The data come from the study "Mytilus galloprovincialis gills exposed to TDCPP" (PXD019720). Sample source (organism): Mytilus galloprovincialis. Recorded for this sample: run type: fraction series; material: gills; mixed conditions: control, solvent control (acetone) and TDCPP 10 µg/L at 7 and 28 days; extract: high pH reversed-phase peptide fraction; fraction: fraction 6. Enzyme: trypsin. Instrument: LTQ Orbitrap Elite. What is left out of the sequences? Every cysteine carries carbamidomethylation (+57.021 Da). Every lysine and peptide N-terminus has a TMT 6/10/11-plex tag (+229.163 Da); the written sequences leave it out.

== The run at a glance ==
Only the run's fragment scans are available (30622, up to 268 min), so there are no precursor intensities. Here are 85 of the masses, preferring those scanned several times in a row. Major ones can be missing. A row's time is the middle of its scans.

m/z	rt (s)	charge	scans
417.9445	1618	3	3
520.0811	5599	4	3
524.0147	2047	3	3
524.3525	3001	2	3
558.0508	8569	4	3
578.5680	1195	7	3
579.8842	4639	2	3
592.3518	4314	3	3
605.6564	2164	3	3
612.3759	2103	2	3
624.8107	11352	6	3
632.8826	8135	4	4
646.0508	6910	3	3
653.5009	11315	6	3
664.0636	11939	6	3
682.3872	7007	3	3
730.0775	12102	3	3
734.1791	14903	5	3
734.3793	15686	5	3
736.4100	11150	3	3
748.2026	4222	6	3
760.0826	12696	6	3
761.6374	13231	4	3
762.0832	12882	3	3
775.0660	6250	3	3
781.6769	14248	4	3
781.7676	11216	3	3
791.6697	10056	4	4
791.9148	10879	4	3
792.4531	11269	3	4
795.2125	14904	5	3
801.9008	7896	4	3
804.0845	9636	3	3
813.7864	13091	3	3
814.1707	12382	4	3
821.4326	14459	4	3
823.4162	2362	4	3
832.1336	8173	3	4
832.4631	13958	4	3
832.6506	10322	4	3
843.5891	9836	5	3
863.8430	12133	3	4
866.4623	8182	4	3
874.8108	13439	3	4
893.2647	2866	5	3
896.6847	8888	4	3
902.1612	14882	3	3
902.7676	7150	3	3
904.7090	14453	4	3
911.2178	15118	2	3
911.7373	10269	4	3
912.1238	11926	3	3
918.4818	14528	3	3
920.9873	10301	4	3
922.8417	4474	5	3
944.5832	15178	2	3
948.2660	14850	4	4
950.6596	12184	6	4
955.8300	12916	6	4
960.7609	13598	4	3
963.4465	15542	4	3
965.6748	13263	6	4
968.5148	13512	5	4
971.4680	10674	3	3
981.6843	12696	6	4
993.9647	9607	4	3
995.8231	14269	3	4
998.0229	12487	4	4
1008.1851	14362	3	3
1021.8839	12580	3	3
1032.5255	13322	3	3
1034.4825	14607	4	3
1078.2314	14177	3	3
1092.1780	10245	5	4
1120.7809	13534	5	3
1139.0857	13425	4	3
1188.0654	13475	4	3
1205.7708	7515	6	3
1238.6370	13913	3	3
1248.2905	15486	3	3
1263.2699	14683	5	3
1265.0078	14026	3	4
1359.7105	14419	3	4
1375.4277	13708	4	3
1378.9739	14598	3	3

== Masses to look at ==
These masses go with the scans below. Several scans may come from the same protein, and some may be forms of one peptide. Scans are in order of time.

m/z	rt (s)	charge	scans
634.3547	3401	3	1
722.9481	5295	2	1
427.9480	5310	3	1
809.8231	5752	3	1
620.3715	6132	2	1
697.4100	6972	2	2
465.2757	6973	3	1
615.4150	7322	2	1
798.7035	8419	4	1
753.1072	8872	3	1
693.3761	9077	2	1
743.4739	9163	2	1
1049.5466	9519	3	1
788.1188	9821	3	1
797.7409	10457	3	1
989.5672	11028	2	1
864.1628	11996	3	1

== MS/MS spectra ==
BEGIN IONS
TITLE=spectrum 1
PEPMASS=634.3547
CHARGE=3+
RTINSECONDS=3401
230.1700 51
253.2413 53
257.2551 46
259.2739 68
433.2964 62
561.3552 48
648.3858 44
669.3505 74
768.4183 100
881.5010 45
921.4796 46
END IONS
Best hit: HSQSVIVSGESGAGK
Conf.: confident, 99%
Source protein: Myosin VI (MGAL_10B023042, A0A8B6H0Z6)
Peak labels: 230.1700 is cleaved tag; 433.2964 is y2; 561.3552 is y4; 648.3858 is y5; 669.3505 is b4; 768.4183 is b5; 881.5010 is b6; 921.4796 is y8

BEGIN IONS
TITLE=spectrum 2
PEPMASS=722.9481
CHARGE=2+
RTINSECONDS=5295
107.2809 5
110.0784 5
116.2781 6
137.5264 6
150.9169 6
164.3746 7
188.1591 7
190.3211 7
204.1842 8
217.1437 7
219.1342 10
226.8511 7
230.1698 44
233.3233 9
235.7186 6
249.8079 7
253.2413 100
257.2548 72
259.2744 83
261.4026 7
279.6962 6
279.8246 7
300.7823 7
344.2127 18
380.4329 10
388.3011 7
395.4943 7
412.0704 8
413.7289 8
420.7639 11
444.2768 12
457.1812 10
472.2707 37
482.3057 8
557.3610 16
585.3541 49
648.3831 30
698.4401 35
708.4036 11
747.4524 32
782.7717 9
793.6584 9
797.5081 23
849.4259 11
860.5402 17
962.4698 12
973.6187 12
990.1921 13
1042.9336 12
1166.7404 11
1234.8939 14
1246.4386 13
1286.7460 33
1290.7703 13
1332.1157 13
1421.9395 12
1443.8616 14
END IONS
Best hit: NQLIVSNAK
Conf.: confident, 99%
Source protein: Dynein heavy chain, axonemal (MGAL_10B022464, A0A8B6CV28)
Peak labels: 230.1698 is cleaved tag; 344.2127 is b1; 444.2768 is a2; 472.2707 is b2; 557.3610 is a3; 585.3541 is b3; 648.3831 is y4; 698.4401 is b4; 747.4524 is y5; 797.5081 is b5; 860.5402 is y6; 973.6187 is y7

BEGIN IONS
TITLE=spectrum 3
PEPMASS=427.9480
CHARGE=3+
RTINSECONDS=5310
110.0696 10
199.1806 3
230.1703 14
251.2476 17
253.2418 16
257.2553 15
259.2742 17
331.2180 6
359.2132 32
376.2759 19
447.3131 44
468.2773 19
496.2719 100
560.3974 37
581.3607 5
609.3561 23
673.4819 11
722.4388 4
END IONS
Best hit: EHLLLAK
Conf.: confident, 99%
Source protein: Elongation factor Tu, mitochondrial (MGAL_10B052720, A0A8B6EGY0)
Peak labels: 110.0696 is imm(H); 230.1703 is cleaved tag; 331.2180 is a1; 359.2132 is b1; 376.2759 is y1; 447.3131 is y2; 468.2773 is a2; 496.2719 is b2; 560.3974 is y3; 581.3607 is a3; 609.3561 is b3; 673.4819 is y4; 722.4388 is b4

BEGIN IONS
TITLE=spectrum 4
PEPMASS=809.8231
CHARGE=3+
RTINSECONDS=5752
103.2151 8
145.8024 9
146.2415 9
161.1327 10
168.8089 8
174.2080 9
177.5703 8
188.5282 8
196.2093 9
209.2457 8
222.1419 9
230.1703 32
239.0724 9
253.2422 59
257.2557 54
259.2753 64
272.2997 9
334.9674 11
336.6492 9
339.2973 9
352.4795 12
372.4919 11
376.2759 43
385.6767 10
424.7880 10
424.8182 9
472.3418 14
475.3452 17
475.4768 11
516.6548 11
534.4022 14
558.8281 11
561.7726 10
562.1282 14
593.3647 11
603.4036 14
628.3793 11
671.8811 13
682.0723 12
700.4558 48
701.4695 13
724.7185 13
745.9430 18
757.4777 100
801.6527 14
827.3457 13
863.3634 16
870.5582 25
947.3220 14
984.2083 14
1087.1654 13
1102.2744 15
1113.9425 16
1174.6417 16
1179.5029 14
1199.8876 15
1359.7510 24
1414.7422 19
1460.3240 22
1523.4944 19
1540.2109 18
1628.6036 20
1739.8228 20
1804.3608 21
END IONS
Best hit: GKTQQTEQVVLGPQVK
Conf.: fairly confident, 90%
Source protein: Small subunit ribosomal protein S14e (MGAL_10B035440, A0A8B6EGQ2)
Peak labels: 230.1703 is cleaved tag; 376.2759 is y1; 475.3452 is y2; 603.4036 is y3; 700.4558 is y4; 757.4777 is y5; 870.5582 is y6

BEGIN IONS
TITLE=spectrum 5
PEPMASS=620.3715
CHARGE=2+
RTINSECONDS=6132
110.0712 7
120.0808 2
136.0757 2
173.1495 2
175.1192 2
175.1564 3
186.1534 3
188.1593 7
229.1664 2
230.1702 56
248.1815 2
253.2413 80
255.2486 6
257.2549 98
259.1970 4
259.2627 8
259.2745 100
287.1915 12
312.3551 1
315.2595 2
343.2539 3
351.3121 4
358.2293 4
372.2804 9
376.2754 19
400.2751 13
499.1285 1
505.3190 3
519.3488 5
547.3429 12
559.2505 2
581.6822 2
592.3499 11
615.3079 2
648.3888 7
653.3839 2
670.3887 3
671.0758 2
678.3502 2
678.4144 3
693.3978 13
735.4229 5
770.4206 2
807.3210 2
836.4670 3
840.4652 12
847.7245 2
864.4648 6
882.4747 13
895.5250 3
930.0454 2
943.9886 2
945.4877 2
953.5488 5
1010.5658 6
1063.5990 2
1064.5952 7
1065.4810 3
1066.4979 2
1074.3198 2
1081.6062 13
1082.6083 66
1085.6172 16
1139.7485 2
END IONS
Best hit: GLFTSEK
Conf.: confident, 99%
Source protein: La-related protein 4 (MGAL_10B001588, A0A8B6GJL5)
Peak labels: 120.0808 is imm(F); 230.1702 is cleaved tag; 259.1970 is a1; 287.1915 is b1; 372.2804 is a2; 376.2754 is y1; 400.2751 is b2; 505.3190 is y2; 519.3488 is a3; 547.3429 is b3; 592.3499 is y3; 648.3888 is b4; 693.3978 is y4; 735.4229 is b5; 836.4670 is a6; 840.4652 is y5; 864.4648 is b6; 953.5488 is y6

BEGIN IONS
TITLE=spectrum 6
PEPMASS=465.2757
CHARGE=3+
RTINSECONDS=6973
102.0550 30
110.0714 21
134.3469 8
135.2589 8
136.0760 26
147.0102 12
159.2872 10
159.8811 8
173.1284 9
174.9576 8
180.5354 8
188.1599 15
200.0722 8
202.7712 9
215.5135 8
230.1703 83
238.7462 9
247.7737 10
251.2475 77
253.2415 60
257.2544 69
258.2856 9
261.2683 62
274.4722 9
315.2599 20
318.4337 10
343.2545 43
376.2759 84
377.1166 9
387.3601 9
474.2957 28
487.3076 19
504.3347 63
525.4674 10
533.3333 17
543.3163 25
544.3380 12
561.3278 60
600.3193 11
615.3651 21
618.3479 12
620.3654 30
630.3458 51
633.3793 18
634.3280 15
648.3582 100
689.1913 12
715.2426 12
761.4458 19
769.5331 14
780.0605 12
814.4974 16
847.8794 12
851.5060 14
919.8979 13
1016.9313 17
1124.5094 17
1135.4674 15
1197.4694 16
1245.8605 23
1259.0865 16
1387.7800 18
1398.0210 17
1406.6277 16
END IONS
Best hit: IMSSLEQK
Conf.: confident, 99%
Source protein: 14-3-3 protein epsilon (MGAL_10B038779, A0A8B6GKK5)
Peak labels: 102.0550 is imm(E); 230.1703 is cleaved tag; 315.2599 is a1; 343.2545 is b1; 376.2759 is y1; 474.2957 is b2; 487.3076 is y2-NH3; 504.3347 is y2; 533.3333 is a3; 543.3163 is b3-H2O; 561.3278 is b3; 615.3651 is y3-H2O; 620.3654 is a4; 630.3458 is b4-H2O; 633.3793 is y3; 648.3582 is b4; 761.4458 is b5

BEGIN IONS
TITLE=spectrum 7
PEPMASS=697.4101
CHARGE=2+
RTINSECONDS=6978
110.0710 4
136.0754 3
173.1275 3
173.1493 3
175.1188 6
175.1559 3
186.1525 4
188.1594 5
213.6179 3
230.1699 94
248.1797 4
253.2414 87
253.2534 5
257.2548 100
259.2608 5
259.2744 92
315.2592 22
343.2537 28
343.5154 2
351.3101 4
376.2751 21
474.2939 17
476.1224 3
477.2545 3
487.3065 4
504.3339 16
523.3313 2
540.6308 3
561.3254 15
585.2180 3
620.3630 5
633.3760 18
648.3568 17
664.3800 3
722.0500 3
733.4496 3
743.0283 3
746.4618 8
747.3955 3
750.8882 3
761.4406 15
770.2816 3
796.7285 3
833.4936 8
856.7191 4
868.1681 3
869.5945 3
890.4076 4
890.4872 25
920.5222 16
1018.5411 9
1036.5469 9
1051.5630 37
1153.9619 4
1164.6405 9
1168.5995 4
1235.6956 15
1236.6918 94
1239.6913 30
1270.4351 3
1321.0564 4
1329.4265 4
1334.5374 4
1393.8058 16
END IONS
The same neutral mass as scan 6, in a different charge state and at about the same time. Shared peaks include that scan's b1, b2, b3, b4, b5, y1, y2 and y3.
Best hit: IMSSLEQK
Conf.: confident, 99%
Source protein: 14-3-3 protein epsilon (MGAL_10B038779, A0A8B6GKK5)
Peak labels: 230.1699 is cleaved tag; 315.2592 is a1; 343.2537 is b1; 376.2751 is y1; 474.2939 is b2; 487.3065 is y2-NH3; 504.3339 is y2; 561.3254 is b3; 620.3630 is a4; 633.3760 is y3; 648.3568 is b4; 733.4496 is a5; 746.4618 is y4; 761.4406 is b5; 833.4936 is y5; 890.4872 is b6; 920.5222 is y6; 1018.5411 is b7; 1051.5630 is y7; 1393.8058 is parent

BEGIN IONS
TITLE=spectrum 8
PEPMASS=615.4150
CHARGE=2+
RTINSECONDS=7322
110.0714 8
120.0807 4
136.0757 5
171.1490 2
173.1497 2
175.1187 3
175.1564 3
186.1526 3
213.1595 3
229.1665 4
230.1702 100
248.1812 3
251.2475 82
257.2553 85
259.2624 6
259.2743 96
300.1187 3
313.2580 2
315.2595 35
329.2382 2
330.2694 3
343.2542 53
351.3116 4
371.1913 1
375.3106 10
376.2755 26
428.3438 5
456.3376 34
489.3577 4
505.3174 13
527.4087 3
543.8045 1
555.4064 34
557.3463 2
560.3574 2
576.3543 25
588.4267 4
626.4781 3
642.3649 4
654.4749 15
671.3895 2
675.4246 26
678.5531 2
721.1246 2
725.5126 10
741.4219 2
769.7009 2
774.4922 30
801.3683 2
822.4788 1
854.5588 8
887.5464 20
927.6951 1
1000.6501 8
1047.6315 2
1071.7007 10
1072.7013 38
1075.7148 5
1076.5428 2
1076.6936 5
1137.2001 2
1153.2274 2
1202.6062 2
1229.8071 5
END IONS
Best hit: LIVVAEK
Conf.: confident, 99%
Source protein: Uncharacterized protein (MGAL_10B079331, A0A8B6HP62)
Peak labels: 230.1702 is cleaved tag; 315.2595 is a1; 343.2542 is b1; 376.2755 is y1; 428.3438 is a2; 456.3376 is b2; 505.3174 is y2; 527.4087 is a3; 555.4064 is b3; 576.3543 is y3; 626.4781 is a4; 654.4749 is b4; 675.4246 is y4; 725.5126 is b5; 774.4922 is y5; 854.5588 is b6

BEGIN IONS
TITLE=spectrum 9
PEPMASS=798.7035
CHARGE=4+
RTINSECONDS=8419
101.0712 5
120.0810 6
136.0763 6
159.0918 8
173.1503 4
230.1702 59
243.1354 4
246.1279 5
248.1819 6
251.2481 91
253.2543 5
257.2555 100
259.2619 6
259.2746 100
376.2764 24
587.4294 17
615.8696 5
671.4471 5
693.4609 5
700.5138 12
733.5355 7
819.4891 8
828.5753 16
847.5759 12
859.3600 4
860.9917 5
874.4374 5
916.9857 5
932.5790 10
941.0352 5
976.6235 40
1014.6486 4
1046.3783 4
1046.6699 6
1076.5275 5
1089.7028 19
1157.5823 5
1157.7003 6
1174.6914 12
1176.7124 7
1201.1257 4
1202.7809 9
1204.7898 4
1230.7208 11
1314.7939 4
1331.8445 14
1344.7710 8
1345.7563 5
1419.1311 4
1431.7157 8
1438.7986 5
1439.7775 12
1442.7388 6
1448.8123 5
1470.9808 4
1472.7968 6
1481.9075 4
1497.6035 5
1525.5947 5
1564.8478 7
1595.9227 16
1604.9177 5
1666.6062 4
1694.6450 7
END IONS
Best hit: KIQWTDNQDCIELIENKK
Conf.: confident, 99%
Source protein: Myosin VI (MGAL_10B023042, A0A8B6H0Z6)
Peak labels: 101.0712 is imm(Q); 159.0918 is imm(W); 230.1702 is cleaved tag; 376.2764 is y1; 587.4294 is b1; 615.8696 is b6^2; 700.5138 is b2; 733.5355 is y2; 828.5753 is b3; 847.5759 is y3; 874.4374 is b10^2; 976.6235 is y4; 1014.6486 is b4; 1089.7028 is y5; 1202.7809 is y6; 1230.7208 is b6; 1314.7939 is y7-NH3; 1331.8445 is y7; 1344.7710 is b7; 1604.9177 is y9

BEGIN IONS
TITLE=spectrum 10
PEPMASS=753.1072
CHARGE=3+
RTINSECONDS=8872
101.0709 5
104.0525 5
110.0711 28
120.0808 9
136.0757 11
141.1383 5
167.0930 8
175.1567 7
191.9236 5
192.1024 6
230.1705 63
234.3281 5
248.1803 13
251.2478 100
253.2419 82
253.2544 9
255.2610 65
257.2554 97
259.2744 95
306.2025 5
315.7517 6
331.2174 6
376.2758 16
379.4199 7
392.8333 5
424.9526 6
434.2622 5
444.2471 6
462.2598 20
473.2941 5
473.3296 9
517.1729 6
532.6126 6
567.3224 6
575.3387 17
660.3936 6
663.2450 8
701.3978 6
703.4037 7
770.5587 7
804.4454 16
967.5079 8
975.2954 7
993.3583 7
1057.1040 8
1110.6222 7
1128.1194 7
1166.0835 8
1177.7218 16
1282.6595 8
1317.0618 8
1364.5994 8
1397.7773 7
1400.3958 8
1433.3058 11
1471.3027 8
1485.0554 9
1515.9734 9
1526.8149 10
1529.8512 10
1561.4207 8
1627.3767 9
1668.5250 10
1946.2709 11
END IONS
Best hit: TMIQTYLSDEIKK
Conf.: fairly confident, 90%
Source protein: Coiled-coil domain-containing protein 189 (MGAL_10B004396, A0A8B6HFV4)
Peak labels: 101.0709 is imm(Q); 104.0525 is imm(M); 136.0757 is imm(Y); 230.1705 is cleaved tag; 331.2174 is b1; 376.2758 is y1; 434.2622 is a2; 444.2471 is b2-H2O; 462.2598 is b2; 575.3387 is b3; 703.4037 is b4; 804.4454 is b5; 967.5079 is b6; 1177.7218 is y6; 1282.6595 is b9

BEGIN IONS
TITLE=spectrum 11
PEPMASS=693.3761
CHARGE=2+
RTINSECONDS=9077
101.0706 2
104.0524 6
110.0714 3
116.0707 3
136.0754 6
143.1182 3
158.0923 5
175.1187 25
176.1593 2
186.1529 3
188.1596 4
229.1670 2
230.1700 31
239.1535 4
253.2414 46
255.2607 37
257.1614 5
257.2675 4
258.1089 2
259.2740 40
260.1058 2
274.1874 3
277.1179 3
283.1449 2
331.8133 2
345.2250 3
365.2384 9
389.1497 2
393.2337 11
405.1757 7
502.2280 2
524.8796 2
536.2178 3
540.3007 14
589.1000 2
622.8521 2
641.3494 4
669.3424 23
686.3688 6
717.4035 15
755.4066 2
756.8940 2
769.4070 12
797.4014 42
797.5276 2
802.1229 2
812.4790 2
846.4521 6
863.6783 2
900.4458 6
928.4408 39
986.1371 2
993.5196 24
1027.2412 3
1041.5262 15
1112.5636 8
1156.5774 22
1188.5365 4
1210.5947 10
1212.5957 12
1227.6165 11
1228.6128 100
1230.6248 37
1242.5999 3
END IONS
Best hit: YFEQMLAVR
Conf.: confident, 99%
Source protein: Peroxin-19 (MGAL_10B046529, A0A8B6H8H9)
Peak labels: 101.0706 is imm(Q); 104.0524 is imm(M); 136.0754 is imm(Y); 158.0923 is y1-NH3; 175.1187 is y1; 230.1700 is cleaved tag; 257.1614 is y2-NH3; 274.1874 is y2; 345.2250 is y3; 365.2384 is a1; 389.1497 is internal EQM; 393.2337 is b1; 405.1757 is internal FEQ; 536.2178 is internal FEQM; 540.3007 is b2; 641.3494 is a3; 669.3424 is b3; 717.4035 is y6; 769.4070 is a4; 797.4014 is b4; 846.4521 is y7; 900.4458 is a5; 928.4408 is b5; 993.5196 is y8; 1041.5262 is b6; 1112.5636 is b7

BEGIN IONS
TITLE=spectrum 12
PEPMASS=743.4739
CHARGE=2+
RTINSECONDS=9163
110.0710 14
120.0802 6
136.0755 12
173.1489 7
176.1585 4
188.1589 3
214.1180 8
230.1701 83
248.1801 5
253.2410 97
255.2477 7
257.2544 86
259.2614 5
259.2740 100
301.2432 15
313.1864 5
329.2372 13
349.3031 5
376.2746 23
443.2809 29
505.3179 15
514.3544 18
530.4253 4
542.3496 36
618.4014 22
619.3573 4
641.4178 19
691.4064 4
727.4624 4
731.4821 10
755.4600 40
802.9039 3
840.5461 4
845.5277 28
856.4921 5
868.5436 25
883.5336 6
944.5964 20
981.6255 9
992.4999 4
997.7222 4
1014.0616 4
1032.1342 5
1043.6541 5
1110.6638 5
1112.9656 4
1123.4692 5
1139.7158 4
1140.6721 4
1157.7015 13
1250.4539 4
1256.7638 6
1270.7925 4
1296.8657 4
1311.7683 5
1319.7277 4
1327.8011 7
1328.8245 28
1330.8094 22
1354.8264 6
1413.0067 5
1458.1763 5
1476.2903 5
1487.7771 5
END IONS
Best hit: VNVVNLIEK
Conf.: confident, 99%
Source protein: Cilia- and flagella-associated protein 61 N-terminal domain-containing protein (MGAL_10B091724, A0A8B6H434)
Peak labels: 230.1701 is cleaved tag; 301.2432 is a1; 313.1864 is internal NVV; 329.2372 is b1; 376.2746 is y1; 443.2809 is b2; 505.3179 is y2; 514.3544 is a3; 542.3496 is b3; 618.4014 is y3; 641.4178 is b4; 727.4624 is a5; 731.4821 is y4; 755.4600 is b5; 840.5461 is a6; 845.5277 is y5; 868.5436 is b6; 944.5964 is y6; 981.6255 is b7; 1110.6638 is b8; 1140.6721 is y8-NH3; 1157.7015 is y8

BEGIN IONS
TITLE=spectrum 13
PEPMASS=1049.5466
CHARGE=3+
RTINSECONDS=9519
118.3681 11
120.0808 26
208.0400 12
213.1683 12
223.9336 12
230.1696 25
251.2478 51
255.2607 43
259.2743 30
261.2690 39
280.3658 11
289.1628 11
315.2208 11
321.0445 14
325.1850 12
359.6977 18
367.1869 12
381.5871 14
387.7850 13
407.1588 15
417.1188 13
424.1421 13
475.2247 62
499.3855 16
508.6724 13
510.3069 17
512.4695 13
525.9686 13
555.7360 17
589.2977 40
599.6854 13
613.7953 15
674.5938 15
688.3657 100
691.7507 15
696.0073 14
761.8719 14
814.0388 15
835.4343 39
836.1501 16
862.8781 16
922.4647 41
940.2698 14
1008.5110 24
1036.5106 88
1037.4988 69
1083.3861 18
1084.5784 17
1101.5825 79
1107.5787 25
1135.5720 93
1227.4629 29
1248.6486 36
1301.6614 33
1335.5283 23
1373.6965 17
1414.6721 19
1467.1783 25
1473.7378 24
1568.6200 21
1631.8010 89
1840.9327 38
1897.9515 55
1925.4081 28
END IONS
Best hit: GMGNVFSNVIGPIGTTAAEPGKDGENR
Conf.: confident, 99%
Source protein: Peroxin-19 (MGAL_10B046529, A0A8B6H8H9)
Peak labels: 120.0808 is imm(F); 230.1696 is cleaved tag; 289.1628 is y2; 325.1850 is internal GPIG; 475.2247 is y4; 589.2977 is b4; 688.3657 is b5; 835.4343 is b6; 922.4647 is b7; 1008.5110 is a8; 1036.5106 is b8; 1084.5784 is y8-NH3; 1101.5825 is y8; 1107.5787 is a9; 1135.5720 is b9; 1248.6486 is b10; 1301.6614 is y10; 1473.7378 is y12; 1631.8010 is y14

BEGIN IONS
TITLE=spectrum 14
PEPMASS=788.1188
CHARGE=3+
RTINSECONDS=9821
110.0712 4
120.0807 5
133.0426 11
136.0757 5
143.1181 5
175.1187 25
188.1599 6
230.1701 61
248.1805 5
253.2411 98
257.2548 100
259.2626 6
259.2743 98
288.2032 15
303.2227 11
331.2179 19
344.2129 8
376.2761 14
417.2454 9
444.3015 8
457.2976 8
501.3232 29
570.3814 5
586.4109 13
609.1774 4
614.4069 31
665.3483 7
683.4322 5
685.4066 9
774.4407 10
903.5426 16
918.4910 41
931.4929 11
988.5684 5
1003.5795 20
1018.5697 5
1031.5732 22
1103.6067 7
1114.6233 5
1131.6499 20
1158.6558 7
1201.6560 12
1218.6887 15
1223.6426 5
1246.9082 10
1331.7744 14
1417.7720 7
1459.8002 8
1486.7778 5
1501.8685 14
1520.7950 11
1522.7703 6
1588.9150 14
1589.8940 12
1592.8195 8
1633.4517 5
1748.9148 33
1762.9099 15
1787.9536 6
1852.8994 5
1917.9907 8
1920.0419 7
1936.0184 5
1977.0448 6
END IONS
Best hit: TLGICSGLLSLDKEELR
Conf.: confident, 99%
Source protein: Myosin VI (MGAL_10B023042, A0A8B6H0Z6)
Peak labels: 133.0426 is imm(C(cam)); 175.1187 is y1; 230.1701 is cleaved tag; 288.2032 is y2; 303.2227 is a1; 331.2179 is b1; 417.2454 is y3; 444.3015 is b2; 501.3232 is b3; 586.4109 is a4; 614.4069 is b4; 774.4407 is b5; 903.5426 is y5; 918.4910 is b7; 1003.5795 is a8; 1018.5697 is y6; 1031.5732 is b8; 1114.6233 is y7-NH3; 1131.6499 is y7; 1201.6560 is y8-NH3; 1218.6887 is y8; 1331.7744 is y9; 1459.8002 is b12; 1501.8685 is y11; 1588.9150 is y12

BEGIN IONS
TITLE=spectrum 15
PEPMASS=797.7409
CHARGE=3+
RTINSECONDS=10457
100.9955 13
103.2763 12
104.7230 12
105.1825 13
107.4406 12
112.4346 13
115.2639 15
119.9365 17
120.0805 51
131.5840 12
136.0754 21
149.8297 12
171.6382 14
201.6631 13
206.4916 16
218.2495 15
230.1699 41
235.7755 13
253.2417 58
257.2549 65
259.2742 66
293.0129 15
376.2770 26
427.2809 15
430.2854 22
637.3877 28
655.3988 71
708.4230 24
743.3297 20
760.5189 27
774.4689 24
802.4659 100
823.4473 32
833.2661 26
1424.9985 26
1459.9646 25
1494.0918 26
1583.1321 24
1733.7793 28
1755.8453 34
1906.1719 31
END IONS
Best hit: LSPQFLCSYDQDAFNK
Conf.: fairly confident, 90%
Source protein: Mediator of RNA polymerase II transcription subunit 14 (MGAL_10B076769, A0A8B6BWL8)
Peak labels: 120.0805 is imm(F); 136.0754 is imm(Y); 230.1699 is cleaved tag; 376.2770 is y1; 430.2854 is b2; 637.3877 is y3; 655.3988 is b4; 708.4230 is y4; 774.4689 is a5; 802.4659 is b5; 823.4473 is y5

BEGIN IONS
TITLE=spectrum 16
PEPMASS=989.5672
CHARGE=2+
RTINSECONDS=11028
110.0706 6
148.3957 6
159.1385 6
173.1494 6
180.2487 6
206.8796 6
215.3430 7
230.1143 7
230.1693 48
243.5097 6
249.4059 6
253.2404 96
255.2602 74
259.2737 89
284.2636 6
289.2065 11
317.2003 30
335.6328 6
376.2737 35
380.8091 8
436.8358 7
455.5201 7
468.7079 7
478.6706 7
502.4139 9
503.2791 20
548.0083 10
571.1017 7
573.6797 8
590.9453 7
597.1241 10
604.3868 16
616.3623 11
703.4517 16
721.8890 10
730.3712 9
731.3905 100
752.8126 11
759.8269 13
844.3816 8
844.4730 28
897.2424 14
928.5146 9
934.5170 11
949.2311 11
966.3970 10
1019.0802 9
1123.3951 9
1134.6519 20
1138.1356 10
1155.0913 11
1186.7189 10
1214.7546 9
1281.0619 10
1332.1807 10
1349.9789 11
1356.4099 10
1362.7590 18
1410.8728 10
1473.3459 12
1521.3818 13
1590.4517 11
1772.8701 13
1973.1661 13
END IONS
Best hit: SWIDITTTQVLDK
Conf.: confident, 99%
Source protein: Dynein heavy chain, axonemal (MGAL_10B022464, A0A8B6CV28)
Peak labels: 230.1693 is cleaved tag; 289.2065 is a1; 317.2003 is b1; 376.2737 is y1; 503.2791 is b2; 604.3868 is y3; 616.3623 is b3; 703.4517 is y4; 731.3905 is b4; 844.4730 is b5; 1134.6519 is y8; 1362.7590 is y10

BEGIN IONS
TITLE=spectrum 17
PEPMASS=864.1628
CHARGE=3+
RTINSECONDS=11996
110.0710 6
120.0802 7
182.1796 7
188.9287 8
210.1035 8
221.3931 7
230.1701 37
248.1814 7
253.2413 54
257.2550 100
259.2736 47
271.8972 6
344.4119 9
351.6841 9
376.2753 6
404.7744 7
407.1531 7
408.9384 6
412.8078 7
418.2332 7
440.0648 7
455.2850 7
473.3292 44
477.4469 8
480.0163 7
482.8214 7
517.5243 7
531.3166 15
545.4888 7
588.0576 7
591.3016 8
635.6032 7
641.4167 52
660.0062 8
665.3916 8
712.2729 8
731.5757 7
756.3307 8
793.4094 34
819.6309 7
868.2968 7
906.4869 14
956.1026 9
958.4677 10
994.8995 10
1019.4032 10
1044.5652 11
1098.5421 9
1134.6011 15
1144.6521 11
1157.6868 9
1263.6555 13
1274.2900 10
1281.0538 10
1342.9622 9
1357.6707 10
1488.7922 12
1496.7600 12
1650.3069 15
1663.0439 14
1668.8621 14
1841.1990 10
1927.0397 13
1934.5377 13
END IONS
Best hit: MGIFDLLDEESKLPAPK
Conf.: confident, 99%
Source protein: Myosin VI (MGAL_10B023042, A0A8B6H0Z6)
Peak labels: 120.0802 is imm(F); 230.1701 is cleaved tag; 376.2753 is y1; 418.2332 is b2; 473.3292 is y2; 531.3166 is b3; 641.4167 is y4; 793.4094 is b5; 906.4869 is b6; 1134.6011 is b8; 1263.6555 is b9

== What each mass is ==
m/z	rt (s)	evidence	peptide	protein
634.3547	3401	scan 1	HSQSVIVSGESGAGK	Myosin VI (A0A8B6H0Z6)
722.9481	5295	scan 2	NQLIVSNAK	Dynein heavy chain, axonemal (A0A8B6CV28)
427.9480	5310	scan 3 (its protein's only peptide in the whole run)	EHLLLAK	Elongation factor Tu, mitochondrial (A0A8B6EGY0) (rests on one peptide)
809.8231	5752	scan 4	GKTQQTEQVVLGPQVK	Small subunit ribosomal protein S14e (A0A8B6EGQ2)
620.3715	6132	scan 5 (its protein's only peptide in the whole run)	GLFTSEK	La-related protein 4 (A0A8B6GJL5) (rests on one peptide)
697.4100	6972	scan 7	IMSSLEQK	14-3-3 protein epsilon (A0A8B6GKK5)
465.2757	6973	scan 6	IMSSLEQK	14-3-3 protein epsilon (A0A8B6GKK5)
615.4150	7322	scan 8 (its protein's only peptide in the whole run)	LIVVAEK	Uncharacterized protein (A0A8B6HP62) (rests on one peptide)
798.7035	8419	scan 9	KIQWTDNQDCIELIENKK	Myosin VI (A0A8B6H0Z6)
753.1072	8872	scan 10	TMIQTYLSDEIKK	Coiled-coil domain-containing protein 189 (A0A8B6HFV4)
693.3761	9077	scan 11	YFEQMLAVR	Peroxin-19 (A0A8B6H8H9)
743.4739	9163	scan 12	VNVVNLIEK	Cilia- and flagella-associated protein 61 N-terminal domain-containing protein (A0A8B6H434)
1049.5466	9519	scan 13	GMGNVFSNVIGPIGTTAAEPGKDGENR	Peroxin-19 (A0A8B6H8H9)
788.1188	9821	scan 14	TLGICSGLLSLDKEELR	Myosin VI (A0A8B6H0Z6)
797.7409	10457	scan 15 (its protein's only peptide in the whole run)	LSPQFLCSYDQDAFNK	Mediator of RNA polymerase II transcription subunit 14 (A0A8B6BWL8) (rests on one peptide)
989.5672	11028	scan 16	SWIDITTTQVLDK	Dynein heavy chain, axonemal (A0A8B6CV28)
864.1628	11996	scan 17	MGIFDLLDEESKLPAPK	Myosin VI (A0A8B6H0Z6)

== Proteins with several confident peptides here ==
- Scans 1, 9, 14 and 17: 4 peptides of Myosin VI (MGAL_10B023042, A0A8B6H0Z6). These scans cover residues 143-157, 373-389 and 507-541 of its 1258 residues.
- Scans 2 and 16: 2 peptides of Dynein heavy chain, axonemal (MGAL_10B022464, A0A8B6CV28). These scans cover residues 519-527 and 716-728 of its 1343 residues.
- Scans 11 and 13: 2 peptides of Peroxin-19 (MGAL_10B046529, A0A8B6H8H9). These scans cover residues 42-50 and 609-635 of its 797 residues.